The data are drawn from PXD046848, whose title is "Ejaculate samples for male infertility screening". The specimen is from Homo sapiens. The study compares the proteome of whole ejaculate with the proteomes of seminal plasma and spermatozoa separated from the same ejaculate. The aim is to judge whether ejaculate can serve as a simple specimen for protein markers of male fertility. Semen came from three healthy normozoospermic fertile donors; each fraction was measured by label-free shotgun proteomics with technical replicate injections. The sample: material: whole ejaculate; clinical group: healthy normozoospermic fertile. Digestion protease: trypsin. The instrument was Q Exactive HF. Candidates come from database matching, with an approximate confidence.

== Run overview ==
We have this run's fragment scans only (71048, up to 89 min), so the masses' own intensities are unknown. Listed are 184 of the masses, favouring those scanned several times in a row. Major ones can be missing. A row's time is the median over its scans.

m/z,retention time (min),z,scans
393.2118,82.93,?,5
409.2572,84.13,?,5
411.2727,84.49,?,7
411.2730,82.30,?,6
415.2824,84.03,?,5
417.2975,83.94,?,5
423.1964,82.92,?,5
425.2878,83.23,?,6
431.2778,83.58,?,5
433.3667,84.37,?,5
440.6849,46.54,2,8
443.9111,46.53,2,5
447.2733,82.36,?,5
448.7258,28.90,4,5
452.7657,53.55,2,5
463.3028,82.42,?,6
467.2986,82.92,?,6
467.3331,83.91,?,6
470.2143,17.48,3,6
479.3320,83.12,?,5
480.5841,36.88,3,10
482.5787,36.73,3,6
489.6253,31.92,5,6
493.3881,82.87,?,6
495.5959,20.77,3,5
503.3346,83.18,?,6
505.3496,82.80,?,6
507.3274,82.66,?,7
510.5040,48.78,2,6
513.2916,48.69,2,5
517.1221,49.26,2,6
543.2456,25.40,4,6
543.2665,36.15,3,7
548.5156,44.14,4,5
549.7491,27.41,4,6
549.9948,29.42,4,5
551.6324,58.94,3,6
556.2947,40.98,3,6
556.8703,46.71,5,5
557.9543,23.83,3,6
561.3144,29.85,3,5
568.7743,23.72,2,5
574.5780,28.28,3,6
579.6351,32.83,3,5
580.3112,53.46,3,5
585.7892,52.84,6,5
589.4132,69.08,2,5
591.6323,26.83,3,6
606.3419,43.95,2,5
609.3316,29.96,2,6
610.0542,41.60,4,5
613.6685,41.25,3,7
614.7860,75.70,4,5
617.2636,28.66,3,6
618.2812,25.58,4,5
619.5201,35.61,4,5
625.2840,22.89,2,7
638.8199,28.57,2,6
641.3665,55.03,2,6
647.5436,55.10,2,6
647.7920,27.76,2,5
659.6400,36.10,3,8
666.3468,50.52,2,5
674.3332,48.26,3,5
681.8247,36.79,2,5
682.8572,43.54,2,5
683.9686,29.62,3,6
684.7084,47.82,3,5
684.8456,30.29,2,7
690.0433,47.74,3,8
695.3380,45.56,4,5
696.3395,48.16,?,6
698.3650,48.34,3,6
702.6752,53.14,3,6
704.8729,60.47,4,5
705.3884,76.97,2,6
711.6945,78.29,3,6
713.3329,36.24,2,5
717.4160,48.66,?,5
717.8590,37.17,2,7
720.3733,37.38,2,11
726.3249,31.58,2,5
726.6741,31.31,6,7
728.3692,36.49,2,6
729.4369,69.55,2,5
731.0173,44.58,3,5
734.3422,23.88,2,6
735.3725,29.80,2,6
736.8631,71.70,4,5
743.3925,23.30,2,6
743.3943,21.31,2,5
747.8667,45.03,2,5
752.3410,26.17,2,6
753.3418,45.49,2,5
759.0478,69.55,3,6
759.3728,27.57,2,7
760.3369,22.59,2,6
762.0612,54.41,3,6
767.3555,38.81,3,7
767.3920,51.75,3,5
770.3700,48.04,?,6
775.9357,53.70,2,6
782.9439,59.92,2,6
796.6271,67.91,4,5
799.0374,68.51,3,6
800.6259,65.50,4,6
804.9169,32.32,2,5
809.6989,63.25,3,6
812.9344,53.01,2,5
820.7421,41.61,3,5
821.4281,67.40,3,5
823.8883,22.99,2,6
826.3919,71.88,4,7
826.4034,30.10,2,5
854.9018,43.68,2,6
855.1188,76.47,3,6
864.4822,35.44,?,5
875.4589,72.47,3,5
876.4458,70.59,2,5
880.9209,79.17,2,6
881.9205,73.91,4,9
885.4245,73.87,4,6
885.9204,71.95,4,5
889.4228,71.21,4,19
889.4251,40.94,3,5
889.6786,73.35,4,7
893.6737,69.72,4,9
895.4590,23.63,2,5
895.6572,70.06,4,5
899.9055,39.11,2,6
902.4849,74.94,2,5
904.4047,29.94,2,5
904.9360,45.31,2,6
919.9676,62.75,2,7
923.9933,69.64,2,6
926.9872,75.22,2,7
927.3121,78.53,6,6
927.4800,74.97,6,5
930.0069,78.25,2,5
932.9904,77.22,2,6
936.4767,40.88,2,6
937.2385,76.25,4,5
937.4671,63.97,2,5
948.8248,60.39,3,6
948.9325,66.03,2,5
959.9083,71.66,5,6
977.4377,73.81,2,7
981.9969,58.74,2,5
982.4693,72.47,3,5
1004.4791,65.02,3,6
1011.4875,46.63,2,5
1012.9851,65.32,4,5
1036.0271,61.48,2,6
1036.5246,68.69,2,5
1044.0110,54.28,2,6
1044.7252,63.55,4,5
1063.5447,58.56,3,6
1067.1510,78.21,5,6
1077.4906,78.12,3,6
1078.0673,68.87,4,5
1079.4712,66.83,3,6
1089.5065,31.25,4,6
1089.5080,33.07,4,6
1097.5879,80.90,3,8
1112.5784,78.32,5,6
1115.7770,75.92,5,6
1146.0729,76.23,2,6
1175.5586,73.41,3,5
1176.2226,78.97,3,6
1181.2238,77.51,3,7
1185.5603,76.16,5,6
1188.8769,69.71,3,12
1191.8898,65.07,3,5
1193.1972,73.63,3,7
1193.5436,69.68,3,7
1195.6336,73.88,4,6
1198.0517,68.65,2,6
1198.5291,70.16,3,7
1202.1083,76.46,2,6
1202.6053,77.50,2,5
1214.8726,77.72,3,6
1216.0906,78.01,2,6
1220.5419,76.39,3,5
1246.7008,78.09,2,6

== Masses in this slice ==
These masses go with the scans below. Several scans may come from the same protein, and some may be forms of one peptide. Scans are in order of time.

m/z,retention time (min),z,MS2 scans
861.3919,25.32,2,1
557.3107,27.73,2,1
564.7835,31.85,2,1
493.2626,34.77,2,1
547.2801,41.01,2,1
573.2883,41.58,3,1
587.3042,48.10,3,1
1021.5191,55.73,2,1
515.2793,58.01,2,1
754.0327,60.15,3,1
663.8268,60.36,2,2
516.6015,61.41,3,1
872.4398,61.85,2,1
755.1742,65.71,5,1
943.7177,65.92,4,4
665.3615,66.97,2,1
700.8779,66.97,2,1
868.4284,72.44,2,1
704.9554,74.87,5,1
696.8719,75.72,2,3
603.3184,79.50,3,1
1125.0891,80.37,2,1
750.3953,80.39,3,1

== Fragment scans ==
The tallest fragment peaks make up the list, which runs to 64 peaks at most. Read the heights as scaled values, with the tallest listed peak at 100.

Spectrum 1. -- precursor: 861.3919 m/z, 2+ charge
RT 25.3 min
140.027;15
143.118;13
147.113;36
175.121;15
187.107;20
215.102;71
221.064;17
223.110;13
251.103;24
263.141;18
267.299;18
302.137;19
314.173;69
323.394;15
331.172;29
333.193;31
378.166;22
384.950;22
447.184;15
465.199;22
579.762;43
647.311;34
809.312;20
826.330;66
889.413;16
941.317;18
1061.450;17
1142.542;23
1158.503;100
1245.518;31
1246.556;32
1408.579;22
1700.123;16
Peaks accounted for:
mz,ion
147.113,y1
333.193,y2
647.311,y5
889.413,y7
1061.450,y9
1158.503,y10
579.762,y10++
215.102,b2
314.173,b3
187.107,a2
251.103,internal YS
378.166,internal DVY
465.199,internal DVYS
Peptide candidates:
1. VDVYSPGDNQAQDWK, 0.99
Protein: A-kinase anchor protein 3 (AKAP3, O75969)

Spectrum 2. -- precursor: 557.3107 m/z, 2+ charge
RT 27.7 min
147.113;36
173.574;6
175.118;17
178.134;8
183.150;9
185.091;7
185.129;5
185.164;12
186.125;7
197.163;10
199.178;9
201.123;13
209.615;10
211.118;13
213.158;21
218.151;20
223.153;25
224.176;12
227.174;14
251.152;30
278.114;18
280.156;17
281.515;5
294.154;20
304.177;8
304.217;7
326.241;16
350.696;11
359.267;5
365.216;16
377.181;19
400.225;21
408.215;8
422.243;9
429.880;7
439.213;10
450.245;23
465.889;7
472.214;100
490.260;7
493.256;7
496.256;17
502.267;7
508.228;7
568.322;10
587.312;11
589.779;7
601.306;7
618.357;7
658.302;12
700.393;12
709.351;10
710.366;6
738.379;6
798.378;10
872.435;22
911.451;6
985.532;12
Peaks accounted for:
mz,ion
147.113,y1
218.151,y2
365.216,y3
496.256,y4
872.435,y7
985.532,y8
493.256,y8++
618.357,b5
201.123,y2-NH3
224.176,b2-H2O
502.267,b4-NH3
377.181,internal YNV
Peptide candidates:
1. KLYNVMFAK, 0.99
Protein: A-kinase anchor protein 3 (AKAP3, O75969)

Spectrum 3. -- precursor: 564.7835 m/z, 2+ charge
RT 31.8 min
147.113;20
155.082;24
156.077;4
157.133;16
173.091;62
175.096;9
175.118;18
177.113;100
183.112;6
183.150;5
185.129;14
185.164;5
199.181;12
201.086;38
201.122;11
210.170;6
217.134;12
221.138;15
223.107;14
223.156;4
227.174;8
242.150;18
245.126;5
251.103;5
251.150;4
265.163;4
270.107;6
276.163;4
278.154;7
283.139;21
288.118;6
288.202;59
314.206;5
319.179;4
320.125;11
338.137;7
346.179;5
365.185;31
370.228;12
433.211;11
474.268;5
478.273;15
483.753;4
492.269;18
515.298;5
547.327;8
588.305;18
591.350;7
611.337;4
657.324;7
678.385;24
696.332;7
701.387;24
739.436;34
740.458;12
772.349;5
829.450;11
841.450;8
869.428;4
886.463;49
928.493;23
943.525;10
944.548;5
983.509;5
Peaks accounted for:
mz,ion
147.113,y1
278.154,y2
365.185,y3
478.273,y4
591.350,y5
678.385,y6
841.450,y7
928.493,y8
201.086,b2
288.118,b3
270.107,b3-H2O
173.091,a2
314.206,internal SLI
320.125,internal SYS-H2O
338.137,internal SYS
Peptide candidates:
1. AESYSLISMK, 0.99
Protein: A-kinase anchor protein 3 (AKAP3, O75969)

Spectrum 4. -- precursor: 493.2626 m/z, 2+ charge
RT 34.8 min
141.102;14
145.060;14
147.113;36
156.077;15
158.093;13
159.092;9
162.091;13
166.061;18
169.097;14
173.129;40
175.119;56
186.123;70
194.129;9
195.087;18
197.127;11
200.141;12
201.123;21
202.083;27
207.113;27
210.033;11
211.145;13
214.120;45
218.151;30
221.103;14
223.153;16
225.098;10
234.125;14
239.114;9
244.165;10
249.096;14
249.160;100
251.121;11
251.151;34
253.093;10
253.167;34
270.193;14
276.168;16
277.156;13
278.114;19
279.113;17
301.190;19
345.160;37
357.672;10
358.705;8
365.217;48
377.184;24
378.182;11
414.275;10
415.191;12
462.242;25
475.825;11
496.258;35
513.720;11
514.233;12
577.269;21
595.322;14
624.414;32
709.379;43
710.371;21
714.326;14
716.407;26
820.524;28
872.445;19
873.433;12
Against scan 2, this peptide measures about 128.10 Da lighter. The peaks in common include that scan's y1, y2, y3, y4 and y7.
Peaks accounted for:
mz,ion
147.113,y1
218.151,y2
365.217,y3
496.258,y4
595.322,y5
709.379,y6
872.445,y7
277.156,b2
200.141,y2-H2O
201.123,y2-NH3
249.160,a2
345.160,internal NVM
377.184,internal YNV
Peptide candidates:
1. LYNVMFAK, 0.99
Protein: A-kinase anchor protein 3 (AKAP3, O75969)

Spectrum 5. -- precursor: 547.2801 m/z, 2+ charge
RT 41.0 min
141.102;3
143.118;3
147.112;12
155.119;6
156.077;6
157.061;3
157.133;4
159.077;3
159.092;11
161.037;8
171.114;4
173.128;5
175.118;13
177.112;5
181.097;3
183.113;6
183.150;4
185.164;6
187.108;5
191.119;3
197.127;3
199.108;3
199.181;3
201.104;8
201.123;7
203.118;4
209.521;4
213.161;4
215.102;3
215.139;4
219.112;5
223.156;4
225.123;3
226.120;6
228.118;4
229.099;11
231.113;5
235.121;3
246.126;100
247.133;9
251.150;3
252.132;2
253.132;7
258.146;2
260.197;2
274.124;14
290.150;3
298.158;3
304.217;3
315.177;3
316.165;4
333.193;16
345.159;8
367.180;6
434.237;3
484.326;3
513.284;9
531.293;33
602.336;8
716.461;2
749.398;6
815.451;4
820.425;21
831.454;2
Peaks accounted for:
mz,ion
147.112,y1
333.193,y2
434.237,y3
531.293,y4
602.336,y5
749.398,y6
820.425,y7
274.124,b2
345.159,b3
316.165,y2-NH3
513.284,y4-H2O
246.126,a2
171.114,internal PT-CO
181.097,internal PT-H2O
191.119,internal AF-CO
199.108,internal PT
219.112,internal AF
290.150,internal AFA
159.092,imm W
Peptide candidates:
1. C[+57.0215]IAFAPTWK, 0.99
Protein: Sulfhydryl oxidase 1 (QSOX1, O00391)

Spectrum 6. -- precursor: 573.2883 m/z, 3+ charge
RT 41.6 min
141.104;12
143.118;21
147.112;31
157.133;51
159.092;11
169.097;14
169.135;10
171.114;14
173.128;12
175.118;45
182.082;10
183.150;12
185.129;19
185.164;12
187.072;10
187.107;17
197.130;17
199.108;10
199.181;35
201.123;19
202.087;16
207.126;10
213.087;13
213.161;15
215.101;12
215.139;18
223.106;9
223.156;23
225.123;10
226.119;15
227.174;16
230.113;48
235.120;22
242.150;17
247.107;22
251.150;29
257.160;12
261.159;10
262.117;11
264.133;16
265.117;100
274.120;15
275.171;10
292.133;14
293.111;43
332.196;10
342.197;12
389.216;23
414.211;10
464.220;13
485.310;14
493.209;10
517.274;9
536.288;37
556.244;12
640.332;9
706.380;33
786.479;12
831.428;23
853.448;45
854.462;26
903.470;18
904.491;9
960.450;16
Peaks accounted for: no assignments
Peptide candidates: unknown

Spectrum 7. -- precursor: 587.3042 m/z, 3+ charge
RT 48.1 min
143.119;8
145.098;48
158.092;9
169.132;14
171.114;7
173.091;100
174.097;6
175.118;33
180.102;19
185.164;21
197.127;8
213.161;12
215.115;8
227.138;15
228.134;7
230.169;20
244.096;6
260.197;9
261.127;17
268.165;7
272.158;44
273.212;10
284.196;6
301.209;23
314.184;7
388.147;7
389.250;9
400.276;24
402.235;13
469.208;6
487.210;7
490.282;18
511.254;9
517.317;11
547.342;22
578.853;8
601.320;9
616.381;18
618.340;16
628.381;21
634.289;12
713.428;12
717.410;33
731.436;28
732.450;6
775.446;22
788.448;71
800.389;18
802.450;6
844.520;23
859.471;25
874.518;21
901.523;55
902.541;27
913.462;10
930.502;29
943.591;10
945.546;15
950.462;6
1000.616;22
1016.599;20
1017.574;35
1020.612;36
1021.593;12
Peaks accounted for:
mz,ion
175.118,y1
389.250,y3
517.317,y4
616.381,y5
802.450,y7
859.471,y8
930.502,y9
388.147,b5
487.210,b6
634.289,b7
158.092,y1-NH3
913.462,y9-NH3
469.208,b6-H2O
Peptide candidates:
1. N[+0.9840]GSGAVFPVAGADVQTLR, 0.85
2. something else, 0.15
Protein: Sulfhydryl oxidase 1 (QSOX1, O00391)

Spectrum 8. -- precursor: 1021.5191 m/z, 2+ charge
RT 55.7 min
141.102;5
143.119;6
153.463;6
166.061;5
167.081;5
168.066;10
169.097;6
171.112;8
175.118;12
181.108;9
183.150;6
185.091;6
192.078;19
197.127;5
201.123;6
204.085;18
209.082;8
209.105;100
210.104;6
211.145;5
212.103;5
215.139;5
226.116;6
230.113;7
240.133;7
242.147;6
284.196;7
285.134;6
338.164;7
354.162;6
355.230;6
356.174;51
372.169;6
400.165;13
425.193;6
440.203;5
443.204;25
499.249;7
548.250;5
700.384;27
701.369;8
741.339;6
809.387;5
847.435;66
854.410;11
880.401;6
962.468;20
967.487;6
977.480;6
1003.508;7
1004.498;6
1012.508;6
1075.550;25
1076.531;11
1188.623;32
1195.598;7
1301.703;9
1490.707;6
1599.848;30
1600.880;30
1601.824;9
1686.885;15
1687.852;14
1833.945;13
Peaks accounted for:
mz,ion
175.118,y1
700.384,y8
847.435,y9
962.468,y10
1075.550,y11
1188.623,y12
1301.703,y13
1599.848,y16
1686.885,y17
1833.945,y18
209.105,b2
356.174,b3
443.204,b4
741.339,b7
854.410,b8
967.487,b9
1195.598,b11
977.480,y19-NH3++
338.164,b3-H2O
425.193,b4-H2O
181.108,a2
1012.508,p-H2O++
141.102,internal PA-CO
167.081,internal SP-H2O
169.097,internal PA
185.091,internal SP
212.103,internal SAA-H2O
230.113,internal SAA
240.133,internal PAA
285.134,internal HF
372.169,internal HFS
Peptide candidates:
1. AHFSPSNIILDFPAAGSAAR, 0.90
Protein: Sulfhydryl oxidase 1 (QSOX1, O00391)

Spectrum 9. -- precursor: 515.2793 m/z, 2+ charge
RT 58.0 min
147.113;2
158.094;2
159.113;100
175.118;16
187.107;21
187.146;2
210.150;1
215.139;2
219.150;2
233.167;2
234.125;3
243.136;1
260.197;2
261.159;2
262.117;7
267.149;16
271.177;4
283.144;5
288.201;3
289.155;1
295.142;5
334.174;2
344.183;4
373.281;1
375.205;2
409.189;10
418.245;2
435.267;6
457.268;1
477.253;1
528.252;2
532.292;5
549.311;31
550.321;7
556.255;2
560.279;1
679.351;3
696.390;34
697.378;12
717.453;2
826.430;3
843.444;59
Peaks accounted for:
mz,ion
175.118,y1
288.201,y2
435.267,y3
549.311,y4
843.444,y6
187.107,b2
334.174,b3
158.094,y1-NH3
271.177,y2-NH3
418.245,y3-NH3
679.351,y5-NH3
159.113,a2
261.159,internal FI
262.117,internal FN
267.149,internal FF-CO
295.142,internal FF
556.255,internal FFNF
Peptide candidates:
1. SVFFNFIR, 0.99
Protein: A-kinase anchor protein 3 (AKAP3, O75969)

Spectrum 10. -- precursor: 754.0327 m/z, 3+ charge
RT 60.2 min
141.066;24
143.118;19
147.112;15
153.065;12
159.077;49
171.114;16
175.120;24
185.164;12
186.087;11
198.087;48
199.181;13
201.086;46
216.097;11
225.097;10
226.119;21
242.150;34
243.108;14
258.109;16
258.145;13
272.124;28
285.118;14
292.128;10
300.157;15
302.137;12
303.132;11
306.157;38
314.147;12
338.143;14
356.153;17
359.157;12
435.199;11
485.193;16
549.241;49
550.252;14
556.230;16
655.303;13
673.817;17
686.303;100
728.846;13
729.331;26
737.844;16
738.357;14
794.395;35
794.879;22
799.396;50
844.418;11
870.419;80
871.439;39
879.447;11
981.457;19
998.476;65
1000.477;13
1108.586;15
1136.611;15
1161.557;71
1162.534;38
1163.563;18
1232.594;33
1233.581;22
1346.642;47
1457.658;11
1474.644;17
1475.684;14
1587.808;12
Peaks accounted for:
mz,ion
175.120,y1
306.157,y2
435.199,y3
549.241,y4
686.303,y5
799.396,y6
870.419,y7
998.476,y8
1161.557,y9
1232.594,y10
1346.642,y11
673.817,y11++
737.844,y12++
794.395,y13++
879.447,y15++
159.077,b2
216.097,b3
303.132,b4
981.457,y8-NH3
1457.658,y12-NH3
728.846,y12-H2O++
729.331,y12-NH3++
141.066,b2-H2O
198.087,b3-H2O
285.118,b4-H2O
356.153,b5-H2O
485.193,b6-H2O
556.230,b7-H2O
655.303,b8-H2O
143.118,internal AV-CO
171.114,internal AV
186.087,internal NA
201.086,internal AE
242.150,internal LQ
243.108,internal QN
272.124,internal AEA
292.128,internal YQ
300.157,internal EAV
314.147,internal QNA
359.157,internal SAEA
Peptide candidates:
1. GTGSAEAVLQNAYQAIHNEMR, 0.99
Protein: A-kinase anchor protein 3 (AKAP3, O75969)

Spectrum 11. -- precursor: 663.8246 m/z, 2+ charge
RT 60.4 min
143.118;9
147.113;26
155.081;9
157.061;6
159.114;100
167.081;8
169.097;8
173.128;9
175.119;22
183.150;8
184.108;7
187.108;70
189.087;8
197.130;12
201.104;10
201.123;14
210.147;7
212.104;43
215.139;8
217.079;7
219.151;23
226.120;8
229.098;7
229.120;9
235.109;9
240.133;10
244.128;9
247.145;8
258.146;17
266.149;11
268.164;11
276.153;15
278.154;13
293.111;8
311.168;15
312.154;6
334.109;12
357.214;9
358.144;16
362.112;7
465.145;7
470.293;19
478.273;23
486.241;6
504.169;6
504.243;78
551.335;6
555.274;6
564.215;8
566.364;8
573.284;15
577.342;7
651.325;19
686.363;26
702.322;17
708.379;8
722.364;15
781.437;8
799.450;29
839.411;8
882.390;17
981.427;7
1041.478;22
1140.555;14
Peaks accounted for:
mz,ion
147.113,y1
278.154,y2
478.273,y4
577.342,y5
708.379,y6
839.411,y7
1041.478,y9
1140.555,y10
187.108,b2
169.097,b2-H2O
268.164,b3-H2O
159.114,a2
334.109,internal SDM
465.145,internal SDMM
Peptide candidates:
1. SVVSDMMVSIMK, 0.99
Protein: A-kinase anchor protein 3 (AKAP3, O75969)

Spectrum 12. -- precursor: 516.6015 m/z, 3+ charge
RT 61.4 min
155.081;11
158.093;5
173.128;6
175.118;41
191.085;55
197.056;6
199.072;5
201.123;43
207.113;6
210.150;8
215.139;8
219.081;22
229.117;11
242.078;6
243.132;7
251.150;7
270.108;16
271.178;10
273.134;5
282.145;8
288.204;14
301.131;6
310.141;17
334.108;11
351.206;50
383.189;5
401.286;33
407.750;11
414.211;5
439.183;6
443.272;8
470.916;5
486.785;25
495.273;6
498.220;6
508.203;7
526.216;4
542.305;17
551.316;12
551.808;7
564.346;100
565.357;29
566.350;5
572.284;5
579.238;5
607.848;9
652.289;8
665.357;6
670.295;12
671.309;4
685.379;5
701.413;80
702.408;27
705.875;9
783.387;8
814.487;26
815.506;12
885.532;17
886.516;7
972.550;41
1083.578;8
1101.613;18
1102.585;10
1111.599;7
Peaks accounted for:
mz,ion
175.118,y1
288.204,y2
401.286,y3
564.346,y4
701.413,y5
351.206,y5++
814.487,y6
407.750,y6++
885.532,y7
443.272,y7++
972.550,y8
486.785,y8++
1101.613,y9
551.316,y9++
607.848,y10++
665.357,y11++
219.081,b2
334.108,b3
158.093,y1-NH3
271.178,y2-NH3
1083.578,y9-H2O
542.305,y9-H2O++
155.081,b2-CH4SO
270.108,b3-CH4SO
783.387,b8-CH4SO
191.085,a2
201.123,internal DL-CO
215.139,internal LE-CO
229.117,internal DL
243.132,internal LE
251.150,internal LH
273.134,internal HY-CO
301.131,internal HY
414.211,internal LHY
Peptide candidates:
1. M[+15.9949]ADLESALHYILR, 0.99
Protein: Sulfhydryl oxidase 1 (QSOX1, O00391)

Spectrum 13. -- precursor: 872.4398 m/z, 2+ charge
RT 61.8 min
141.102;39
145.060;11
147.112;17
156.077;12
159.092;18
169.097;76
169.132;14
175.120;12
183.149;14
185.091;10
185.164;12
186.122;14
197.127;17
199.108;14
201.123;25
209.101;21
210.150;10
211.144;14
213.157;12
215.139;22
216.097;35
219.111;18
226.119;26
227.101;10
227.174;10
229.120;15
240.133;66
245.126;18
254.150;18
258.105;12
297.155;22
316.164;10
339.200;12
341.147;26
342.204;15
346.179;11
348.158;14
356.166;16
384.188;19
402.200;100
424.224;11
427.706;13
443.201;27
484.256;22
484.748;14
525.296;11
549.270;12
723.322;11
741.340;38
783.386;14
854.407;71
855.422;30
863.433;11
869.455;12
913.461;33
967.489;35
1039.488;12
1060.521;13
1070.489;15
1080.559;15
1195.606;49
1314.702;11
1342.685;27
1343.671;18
Relative to scan 8, this peptide measures about 298.16 Da lighter. Recurring here: scan 8's b2, b3, b4, b7, b8, b9 and b11. Moved by the same mass: that scan's y9 to 549.270 (y6 here).
Peaks accounted for:
mz,ion
402.200,y5
549.270,y6
209.101,b2
356.166,b3
443.201,b4
741.340,b7
854.407,b8
427.706,b8++
967.489,b9
484.256,b9++
1195.606,b11
1342.685,b12
145.060,y2-H2O
216.097,y3-H2O
384.188,y5-H2O
723.322,b7-H2O
863.433,p-H2O++
240.133,internal PAA
297.155,internal PAAG
316.164,internal FPA
Peptide candidates:
1. AHFSPSNIILDFPAAGS, 0.99
Protein: Sulfhydryl oxidase 1 (QSOX1, O00391)

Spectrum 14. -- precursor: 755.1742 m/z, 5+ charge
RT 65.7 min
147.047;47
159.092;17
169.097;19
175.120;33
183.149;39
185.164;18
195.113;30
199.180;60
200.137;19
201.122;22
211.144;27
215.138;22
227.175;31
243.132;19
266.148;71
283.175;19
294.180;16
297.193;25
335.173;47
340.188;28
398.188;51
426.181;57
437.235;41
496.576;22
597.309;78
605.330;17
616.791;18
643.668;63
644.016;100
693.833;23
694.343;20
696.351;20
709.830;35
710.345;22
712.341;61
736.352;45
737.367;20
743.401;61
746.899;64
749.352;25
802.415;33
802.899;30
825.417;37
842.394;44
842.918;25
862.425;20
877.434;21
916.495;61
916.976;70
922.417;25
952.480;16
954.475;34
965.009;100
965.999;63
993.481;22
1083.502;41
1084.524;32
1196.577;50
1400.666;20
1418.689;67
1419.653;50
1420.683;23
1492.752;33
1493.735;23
Peaks accounted for:
mz,ion
175.120,y1
597.309,y5
712.341,y6
825.417,y7
954.475,y8
1083.502,y9
1196.577,y10
1492.752,y13
746.899,y13++
916.495,y16++
965.009,y17++
643.668,y17+++
227.175,b2
616.791,b11++
1418.689,b12
709.830,b12++
842.394,b15++
922.417,b16++
694.343,y6-H2O
802.415,y14-H2O++
802.899,y14-NH3++
1400.666,b12-H2O
749.352,b13-H2O++
199.180,a2
169.097,internal PA
183.149,internal PL-CO
195.113,internal PP
200.137,internal AK
211.144,internal PL
215.138,internal LE-CO
243.132,internal LE
266.148,internal PPA
426.181,internal PPAC[+57.0215]
437.235,internal PPLE
159.092,imm W
Peptide candidates:
1. LIDALESHHDTWPPAC[+57.0215]PPLEPAKLEEIDGFFAR, 0.90
Protein: Sulfhydryl oxidase 1 (QSOX1, O00391)

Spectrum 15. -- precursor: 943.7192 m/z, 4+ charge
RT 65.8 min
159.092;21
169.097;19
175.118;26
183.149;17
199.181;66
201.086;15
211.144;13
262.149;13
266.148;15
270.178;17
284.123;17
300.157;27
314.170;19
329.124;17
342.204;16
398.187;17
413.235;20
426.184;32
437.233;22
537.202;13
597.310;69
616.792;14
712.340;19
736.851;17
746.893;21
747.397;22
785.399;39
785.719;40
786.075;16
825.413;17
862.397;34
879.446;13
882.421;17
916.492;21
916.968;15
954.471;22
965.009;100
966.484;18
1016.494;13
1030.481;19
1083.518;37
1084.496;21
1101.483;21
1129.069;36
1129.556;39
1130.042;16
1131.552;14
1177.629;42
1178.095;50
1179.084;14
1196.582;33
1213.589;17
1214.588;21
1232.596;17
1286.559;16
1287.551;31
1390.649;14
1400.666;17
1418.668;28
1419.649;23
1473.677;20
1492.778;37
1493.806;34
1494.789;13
The same neutral mass as scan 14, at another charge and at about the same time. The peaks in common include scan 14's y7, y8, y9, y10, y13, y13++, y16++ and y17++.
Peaks accounted for:
mz,ion
175.118,y1
597.310,y5
712.340,y6
825.413,y7
954.471,y8
1083.518,y9
1196.582,y10
1492.778,y13
746.893,y13++
916.492,y16++
965.009,y17++
1129.069,y20++
785.399,y21+++
342.204,b3
413.235,b4
879.446,b8
1131.552,b10
1232.596,b11
616.792,b11++
1418.668,b12
1214.588,b11-H2O
1400.666,b12-H2O
199.181,a2
169.097,internal PA
183.149,internal PL-CO
211.144,internal PL
266.148,internal PPA
300.157,internal IDA
314.170,internal ALE
426.184,internal PPAC[+57.0215]
159.092,imm W
747.397,y13++ isotope
Peptide candidates:
1. LIDALESHHDTWPPAC[+57.0215]PPLEPAKLEEIDGFFAR, 0.99
Protein: Sulfhydryl oxidase 1 (QSOX1, O00391)

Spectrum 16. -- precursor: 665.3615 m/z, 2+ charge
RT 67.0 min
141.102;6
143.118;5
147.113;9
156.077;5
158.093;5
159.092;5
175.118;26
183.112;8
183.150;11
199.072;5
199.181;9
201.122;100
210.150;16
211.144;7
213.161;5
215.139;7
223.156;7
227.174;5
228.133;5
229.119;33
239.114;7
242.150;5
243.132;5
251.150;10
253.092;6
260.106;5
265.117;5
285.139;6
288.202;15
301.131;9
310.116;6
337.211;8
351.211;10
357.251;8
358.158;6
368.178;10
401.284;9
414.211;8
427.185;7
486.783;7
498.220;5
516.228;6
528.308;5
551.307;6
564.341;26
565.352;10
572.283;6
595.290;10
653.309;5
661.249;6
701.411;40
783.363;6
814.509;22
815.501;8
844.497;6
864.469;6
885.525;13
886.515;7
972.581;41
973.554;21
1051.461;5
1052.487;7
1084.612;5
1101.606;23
Compared with scan 12, this peptide measures about 218.07 Da lighter. The peaks in common include that scan's y3, y4, y5, y5++, y7, y8++, y9 and y9++.
Peaks accounted for:
mz,ion
175.118,y1
288.202,y2
401.284,y3
564.341,y4
701.411,y5
351.211,y5++
814.509,y6
885.525,y7
972.581,y8
486.783,y8++
1101.606,y9
551.307,y9++
229.119,b2
358.158,b3
516.228,b5
158.093,y1-NH3
427.185,b4-H2O
498.220,b5-H2O
201.122,a2
199.181,internal IL-CO
215.139,internal LE-CO
223.156,internal LH-CO
227.174,internal IL
243.132,internal LE
251.150,internal LH
301.131,internal HY
414.211,internal LHY
Peptide candidates:
1. DLESALHYILR, 0.99
Protein: Sulfhydryl oxidase 1 (QSOX1, O00391)

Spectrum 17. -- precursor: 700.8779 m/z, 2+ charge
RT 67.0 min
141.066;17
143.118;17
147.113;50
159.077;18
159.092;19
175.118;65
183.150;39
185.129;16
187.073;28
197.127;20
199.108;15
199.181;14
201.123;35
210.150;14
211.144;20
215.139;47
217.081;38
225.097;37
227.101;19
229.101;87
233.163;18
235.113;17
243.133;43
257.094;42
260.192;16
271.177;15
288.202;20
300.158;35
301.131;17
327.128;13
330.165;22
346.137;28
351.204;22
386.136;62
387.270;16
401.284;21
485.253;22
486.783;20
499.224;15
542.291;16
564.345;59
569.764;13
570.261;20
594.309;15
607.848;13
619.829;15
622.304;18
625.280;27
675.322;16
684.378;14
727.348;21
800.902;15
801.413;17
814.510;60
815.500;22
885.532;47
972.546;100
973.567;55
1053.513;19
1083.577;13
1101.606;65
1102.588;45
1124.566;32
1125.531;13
Compared with scan 16, this peptide measures about 71.03 Da heavier. Shared peaks include scan 16's y1, y2, y3, y4, y7, y8++ and y9. Shifted by that mass: that scan's b2 to 300.158 (b3 here).
Peaks accounted for:
mz,ion
175.118,y1
288.202,y2
401.284,y3
564.345,y4
885.532,y7
972.546,y8
486.783,y8++
1101.606,y9
607.848,y10++
187.073,b2
300.158,b3
271.177,y2-NH3
684.378,y5-NH3
1083.577,y9-H2O
542.291,y9-H2O++
159.077,a2
330.165,internal LES
485.253,internal ALHY
Peptide candidates:
1. ADLESALHYILR, 0.99
Protein: Sulfhydryl oxidase 1 (QSOX1, O00391)

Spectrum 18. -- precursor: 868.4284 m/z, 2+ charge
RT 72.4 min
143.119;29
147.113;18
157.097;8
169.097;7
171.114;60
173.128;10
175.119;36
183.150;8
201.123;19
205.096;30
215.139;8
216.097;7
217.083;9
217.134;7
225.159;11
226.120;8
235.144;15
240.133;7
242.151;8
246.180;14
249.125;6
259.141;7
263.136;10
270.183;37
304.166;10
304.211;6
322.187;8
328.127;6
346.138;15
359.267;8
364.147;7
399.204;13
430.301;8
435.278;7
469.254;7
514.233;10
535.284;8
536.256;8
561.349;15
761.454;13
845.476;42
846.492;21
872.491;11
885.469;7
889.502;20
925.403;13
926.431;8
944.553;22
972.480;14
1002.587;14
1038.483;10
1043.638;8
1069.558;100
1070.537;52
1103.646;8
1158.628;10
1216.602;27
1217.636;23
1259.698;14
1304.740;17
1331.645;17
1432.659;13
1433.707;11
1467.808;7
Peaks accounted for:
mz,ion
175.119,y1
322.187,y2
435.278,y3
885.469,y6
972.480,y7
1069.558,y8
535.284,y8++
1216.602,y9
1331.645,y10
205.096,b2
304.166,b3
346.138,internal TDF-H2O
364.147,internal TDF
Peptide candidates:
1. FGVTDFPSC[+71.0371]YLLFR, 0.70
2. something else, 0.30
Protein: Sulfhydryl oxidase 1 (QSOX1, O00391), if the peptide is right

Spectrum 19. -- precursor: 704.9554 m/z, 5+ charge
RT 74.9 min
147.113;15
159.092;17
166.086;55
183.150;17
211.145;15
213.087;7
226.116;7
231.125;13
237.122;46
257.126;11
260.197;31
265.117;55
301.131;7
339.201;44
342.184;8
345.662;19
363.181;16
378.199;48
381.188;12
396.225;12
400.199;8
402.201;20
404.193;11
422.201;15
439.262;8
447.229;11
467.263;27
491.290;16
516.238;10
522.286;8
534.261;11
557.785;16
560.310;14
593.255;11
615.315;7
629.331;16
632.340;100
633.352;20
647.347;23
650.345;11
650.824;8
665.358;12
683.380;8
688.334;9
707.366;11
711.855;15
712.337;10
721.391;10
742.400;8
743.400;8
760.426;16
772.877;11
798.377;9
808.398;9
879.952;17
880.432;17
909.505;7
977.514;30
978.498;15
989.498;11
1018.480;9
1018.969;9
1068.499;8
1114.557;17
Peaks accounted for:
mz,ion
147.113,y1
260.197,y2
522.286,y4
650.345,y6
721.391,y7
977.514,y10
1114.557,y11
557.785,y11++
650.824,y12++
707.366,y13++
772.877,y14++
808.398,y15++
1018.480,y19++
712.337,y20+++
381.188,b3
402.201,b7++
743.400,b13++
879.952,b16++
632.340,y6-H2O
226.116,b2-H2O
363.181,b3-H2O
688.334,b6-H2O
257.126,internal GAQ
400.199,internal VYH
159.092,imm W
Peptide candidates:
1. DKHPDLPLAVYHVSGEFAMLWHGAQAGAFDLK, 0.99
Protein: Delta-aminolevulinic acid dehydratase (ALAD, P13716)

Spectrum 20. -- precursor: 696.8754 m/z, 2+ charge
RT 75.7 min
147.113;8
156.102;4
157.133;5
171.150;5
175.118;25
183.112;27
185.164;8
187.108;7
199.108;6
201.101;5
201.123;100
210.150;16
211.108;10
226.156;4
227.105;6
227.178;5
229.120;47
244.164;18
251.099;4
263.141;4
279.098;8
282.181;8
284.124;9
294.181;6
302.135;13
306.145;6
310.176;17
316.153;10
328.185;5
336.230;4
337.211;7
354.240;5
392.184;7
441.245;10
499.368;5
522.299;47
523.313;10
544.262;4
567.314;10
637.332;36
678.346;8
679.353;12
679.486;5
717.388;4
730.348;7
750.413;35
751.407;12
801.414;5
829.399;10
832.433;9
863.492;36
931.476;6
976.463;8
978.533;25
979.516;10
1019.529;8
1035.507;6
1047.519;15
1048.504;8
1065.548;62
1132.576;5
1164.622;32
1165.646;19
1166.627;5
Peaks accounted for:
mz,ion
175.118,y1
522.299,y4
637.332,y5
750.413,y6
863.492,y7
978.533,y8
1065.548,y9
1164.622,y10
229.120,b2
328.185,b3
211.108,b2-H2O
310.176,b3-H2O
201.123,a2
187.108,internal VS
284.124,internal VSD-H2O
302.135,internal VSD
Peptide candidates:
1. EVVSDLIDSFLR, 0.99
Protein: A-kinase anchor protein 3 (AKAP3, O75969)

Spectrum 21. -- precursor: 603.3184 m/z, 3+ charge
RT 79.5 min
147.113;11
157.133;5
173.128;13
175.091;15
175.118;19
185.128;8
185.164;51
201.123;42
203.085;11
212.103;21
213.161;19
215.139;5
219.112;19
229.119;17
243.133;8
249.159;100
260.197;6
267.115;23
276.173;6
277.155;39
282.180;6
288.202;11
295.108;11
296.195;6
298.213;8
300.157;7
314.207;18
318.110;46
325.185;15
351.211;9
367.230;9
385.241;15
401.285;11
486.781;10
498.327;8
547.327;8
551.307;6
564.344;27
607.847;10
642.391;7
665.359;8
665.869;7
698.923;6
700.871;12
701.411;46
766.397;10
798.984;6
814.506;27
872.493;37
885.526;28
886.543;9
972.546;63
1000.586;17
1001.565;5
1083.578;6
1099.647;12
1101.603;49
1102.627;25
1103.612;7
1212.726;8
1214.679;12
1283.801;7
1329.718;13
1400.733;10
Compared with scan 17, the neutral mass is about 407.19 Da heavier. Recurring here: scan 17's y2, y3, y4, y7, y8, y8++, y9 and y10++.
Peaks accounted for:
mz,ion
175.118,y1
288.202,y2
401.285,y3
564.344,y4
701.411,y5
351.211,y5++
814.506,y6
885.526,y7
972.546,y8
486.781,y8++
1101.603,y9
551.307,y9++
1214.679,y10
607.847,y10++
1329.718,y11
665.359,y11++
1400.733,y12
700.871,y12++
766.397,y13++
277.155,b2
547.327,y4-NH3
1083.578,y9-H2O
249.159,a2
157.133,internal AL-CO
185.128,internal AL
201.123,internal DL-CO
203.085,internal MA
215.139,internal LE-CO
229.119,internal DL
243.133,internal LE
267.115,internal YM-CO
295.108,internal YM
318.110,internal MAD
Peptide candidates:
1. IYMADLESALHYILR, 0.99
Protein: Sulfhydryl oxidase 1 (QSOX1, O00391)

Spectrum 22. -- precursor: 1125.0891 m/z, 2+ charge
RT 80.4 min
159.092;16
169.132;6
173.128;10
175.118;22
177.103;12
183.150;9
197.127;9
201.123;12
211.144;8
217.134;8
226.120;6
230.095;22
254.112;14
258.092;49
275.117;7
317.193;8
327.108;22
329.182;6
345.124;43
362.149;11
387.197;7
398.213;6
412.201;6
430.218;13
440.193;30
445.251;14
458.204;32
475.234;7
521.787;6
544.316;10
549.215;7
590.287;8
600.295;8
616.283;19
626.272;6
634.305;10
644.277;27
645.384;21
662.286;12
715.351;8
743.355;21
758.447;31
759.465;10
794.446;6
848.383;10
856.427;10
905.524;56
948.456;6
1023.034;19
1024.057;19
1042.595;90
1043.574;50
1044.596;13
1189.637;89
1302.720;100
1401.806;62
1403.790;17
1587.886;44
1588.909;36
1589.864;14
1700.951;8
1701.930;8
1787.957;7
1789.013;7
Peaks accounted for:
mz,ion
175.118,y1
317.193,y3
445.251,y4
544.316,y5
758.447,y7
905.524,y8
1042.595,y9
521.787,y9++
1189.637,y10
1302.720,y11
1401.806,y12
1587.886,y13
794.446,y13++
1700.951,y14
1023.034,y17++
549.215,b5
662.286,b6
848.383,b7
644.277,b6-H2O
177.103,a2
173.128,internal SL-CO
201.123,internal SL
230.095,internal PC[+57.0215]-CO
258.092,internal PC[+57.0215]
329.182,internal TVQ
345.124,internal PC[+57.0215]S
458.204,internal PC[+57.0215]SL
743.355,internal PC[+57.0215]SLWV
159.092,imm W
Peptide candidates:
1. GFPC[+57.0215]SLWVLFHFLTVQAAR, 0.99
Protein: Sulfhydryl oxidase 1 (QSOX1, O00391)

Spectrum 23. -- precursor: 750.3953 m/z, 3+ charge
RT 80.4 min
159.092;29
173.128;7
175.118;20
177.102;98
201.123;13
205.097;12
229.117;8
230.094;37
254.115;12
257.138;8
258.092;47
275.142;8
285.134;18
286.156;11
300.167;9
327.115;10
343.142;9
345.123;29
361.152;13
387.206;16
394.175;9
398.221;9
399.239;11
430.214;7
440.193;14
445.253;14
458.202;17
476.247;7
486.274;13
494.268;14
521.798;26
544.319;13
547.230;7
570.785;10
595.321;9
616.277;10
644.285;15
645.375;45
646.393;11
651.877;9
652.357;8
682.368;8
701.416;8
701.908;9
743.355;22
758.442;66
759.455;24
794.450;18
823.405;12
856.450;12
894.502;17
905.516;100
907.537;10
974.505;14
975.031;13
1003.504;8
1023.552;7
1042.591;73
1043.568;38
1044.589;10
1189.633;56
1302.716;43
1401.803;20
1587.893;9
The same neutral mass as scan 22, in a different charge state and at about the same time. The peaks in common include that scan's y8, y9, y9++, y10, y11, y12, y13 and y13++.
Peaks accounted for:
mz,ion
175.118,y1
445.253,y4
544.319,y5
645.375,y6
758.442,y7
905.516,y8
1042.591,y9
521.798,y9++
1189.633,y10
595.321,y10++
1302.716,y11
651.877,y11++
1401.803,y12
701.416,y12++
1587.893,y13
794.450,y13++
894.502,y15++
974.505,y16++
682.368,y17+++
205.097,b2
300.167,y3-NH3
644.285,b6-H2O
177.102,a2
173.128,internal SL-CO
201.123,internal SL
230.094,internal PC[+57.0215]-CO
257.138,internal FH-CO
258.092,internal PC[+57.0215]
285.134,internal FH
286.156,internal WV
327.115,internal PC[+57.0215]S-H2O
343.142,internal C[+57.0215]SL-H2O
345.123,internal PC[+57.0215]S
361.152,internal C[+57.0215]SL
387.206,internal SLW
398.221,internal LFH
399.239,internal LWV
486.274,internal SLWV
547.230,internal C[+57.0215]SLW
743.355,internal PC[+57.0215]SLWV
159.092,imm W
Peptide candidates:
1. GFPC[+57.0215]SLWVLFHFLTVQAAR, 0.99
Protein: Sulfhydryl oxidase 1 (QSOX1, O00391)

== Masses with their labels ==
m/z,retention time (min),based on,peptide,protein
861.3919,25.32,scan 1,VDVYSPGDNQAQDWK,AKAP3
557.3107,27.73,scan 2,KLYNVMFAK,AKAP3
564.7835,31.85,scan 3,AESYSLISMK,AKAP3
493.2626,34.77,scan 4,LYNVMFAK,AKAP3
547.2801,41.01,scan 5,C[+57.0215]IAFAPTWK,QSOX1
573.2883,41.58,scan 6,unassigned,-
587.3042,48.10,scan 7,N[+0.9840]GSGAVFPVAGADVQTLR,QSOX1
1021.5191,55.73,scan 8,AHFSPSNIILDFPAAGSAAR,QSOX1
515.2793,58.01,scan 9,SVFFNFIR,AKAP3
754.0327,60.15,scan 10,GTGSAEAVLQNAYQAIHNEMR,AKAP3
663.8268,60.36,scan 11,SVVSDMMVSIMK,AKAP3
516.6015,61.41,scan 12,M[+15.9949]ADLESALHYILR,QSOX1
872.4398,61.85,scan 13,AHFSPSNIILDFPAAGS,QSOX1
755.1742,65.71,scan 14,LIDALESHHDTWPPAC[+57.0215]PPLEPAKLEEIDGFFAR,QSOX1
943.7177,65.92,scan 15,LIDALESHHDTWPPAC[+57.0215]PPLEPAKLEEIDGFFAR,QSOX1
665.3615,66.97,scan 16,DLESALHYILR,QSOX1
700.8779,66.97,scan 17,ADLESALHYILR,QSOX1
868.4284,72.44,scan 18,FGVTDFPSC[+71.0371]YLLFR (uncertain),"QSOX1, if the peptide is right"
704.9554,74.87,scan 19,DKHPDLPLAVYHVSGEFAMLWHGAQAGAFDLK,ALAD
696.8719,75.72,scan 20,EVVSDLIDSFLR,AKAP3
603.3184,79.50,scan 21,IYMADLESALHYILR,QSOX1
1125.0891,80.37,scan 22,GFPC[+57.0215]SLWVLFHFLTVQAAR,QSOX1
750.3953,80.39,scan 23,GFPC[+57.0215]SLWVLFHFLTVQAAR,QSOX1

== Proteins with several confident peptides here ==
- Scans 1, 2, 3, 4, 9, 10, 11 and 20: 8 peptides of A-kinase anchor protein 3 (AKAP3, O75969). These scans cover residues 17-31, 291-302, 328-339, 380-388, 401-410, 592-599 and 722-742 of its 853 residues.
- Scans 5, 7, 8, 12, 13, 14, 15, 16, 17, 21, 22 and 23: 10 peptides of Sulfhydryl oxidase 1 (QSOX1, O00391). These scans cover residues 73-81, 130-147, 150-182, 299-313, 402-420 and 533-552 of its 747 residues. Scan 18 may belong here too.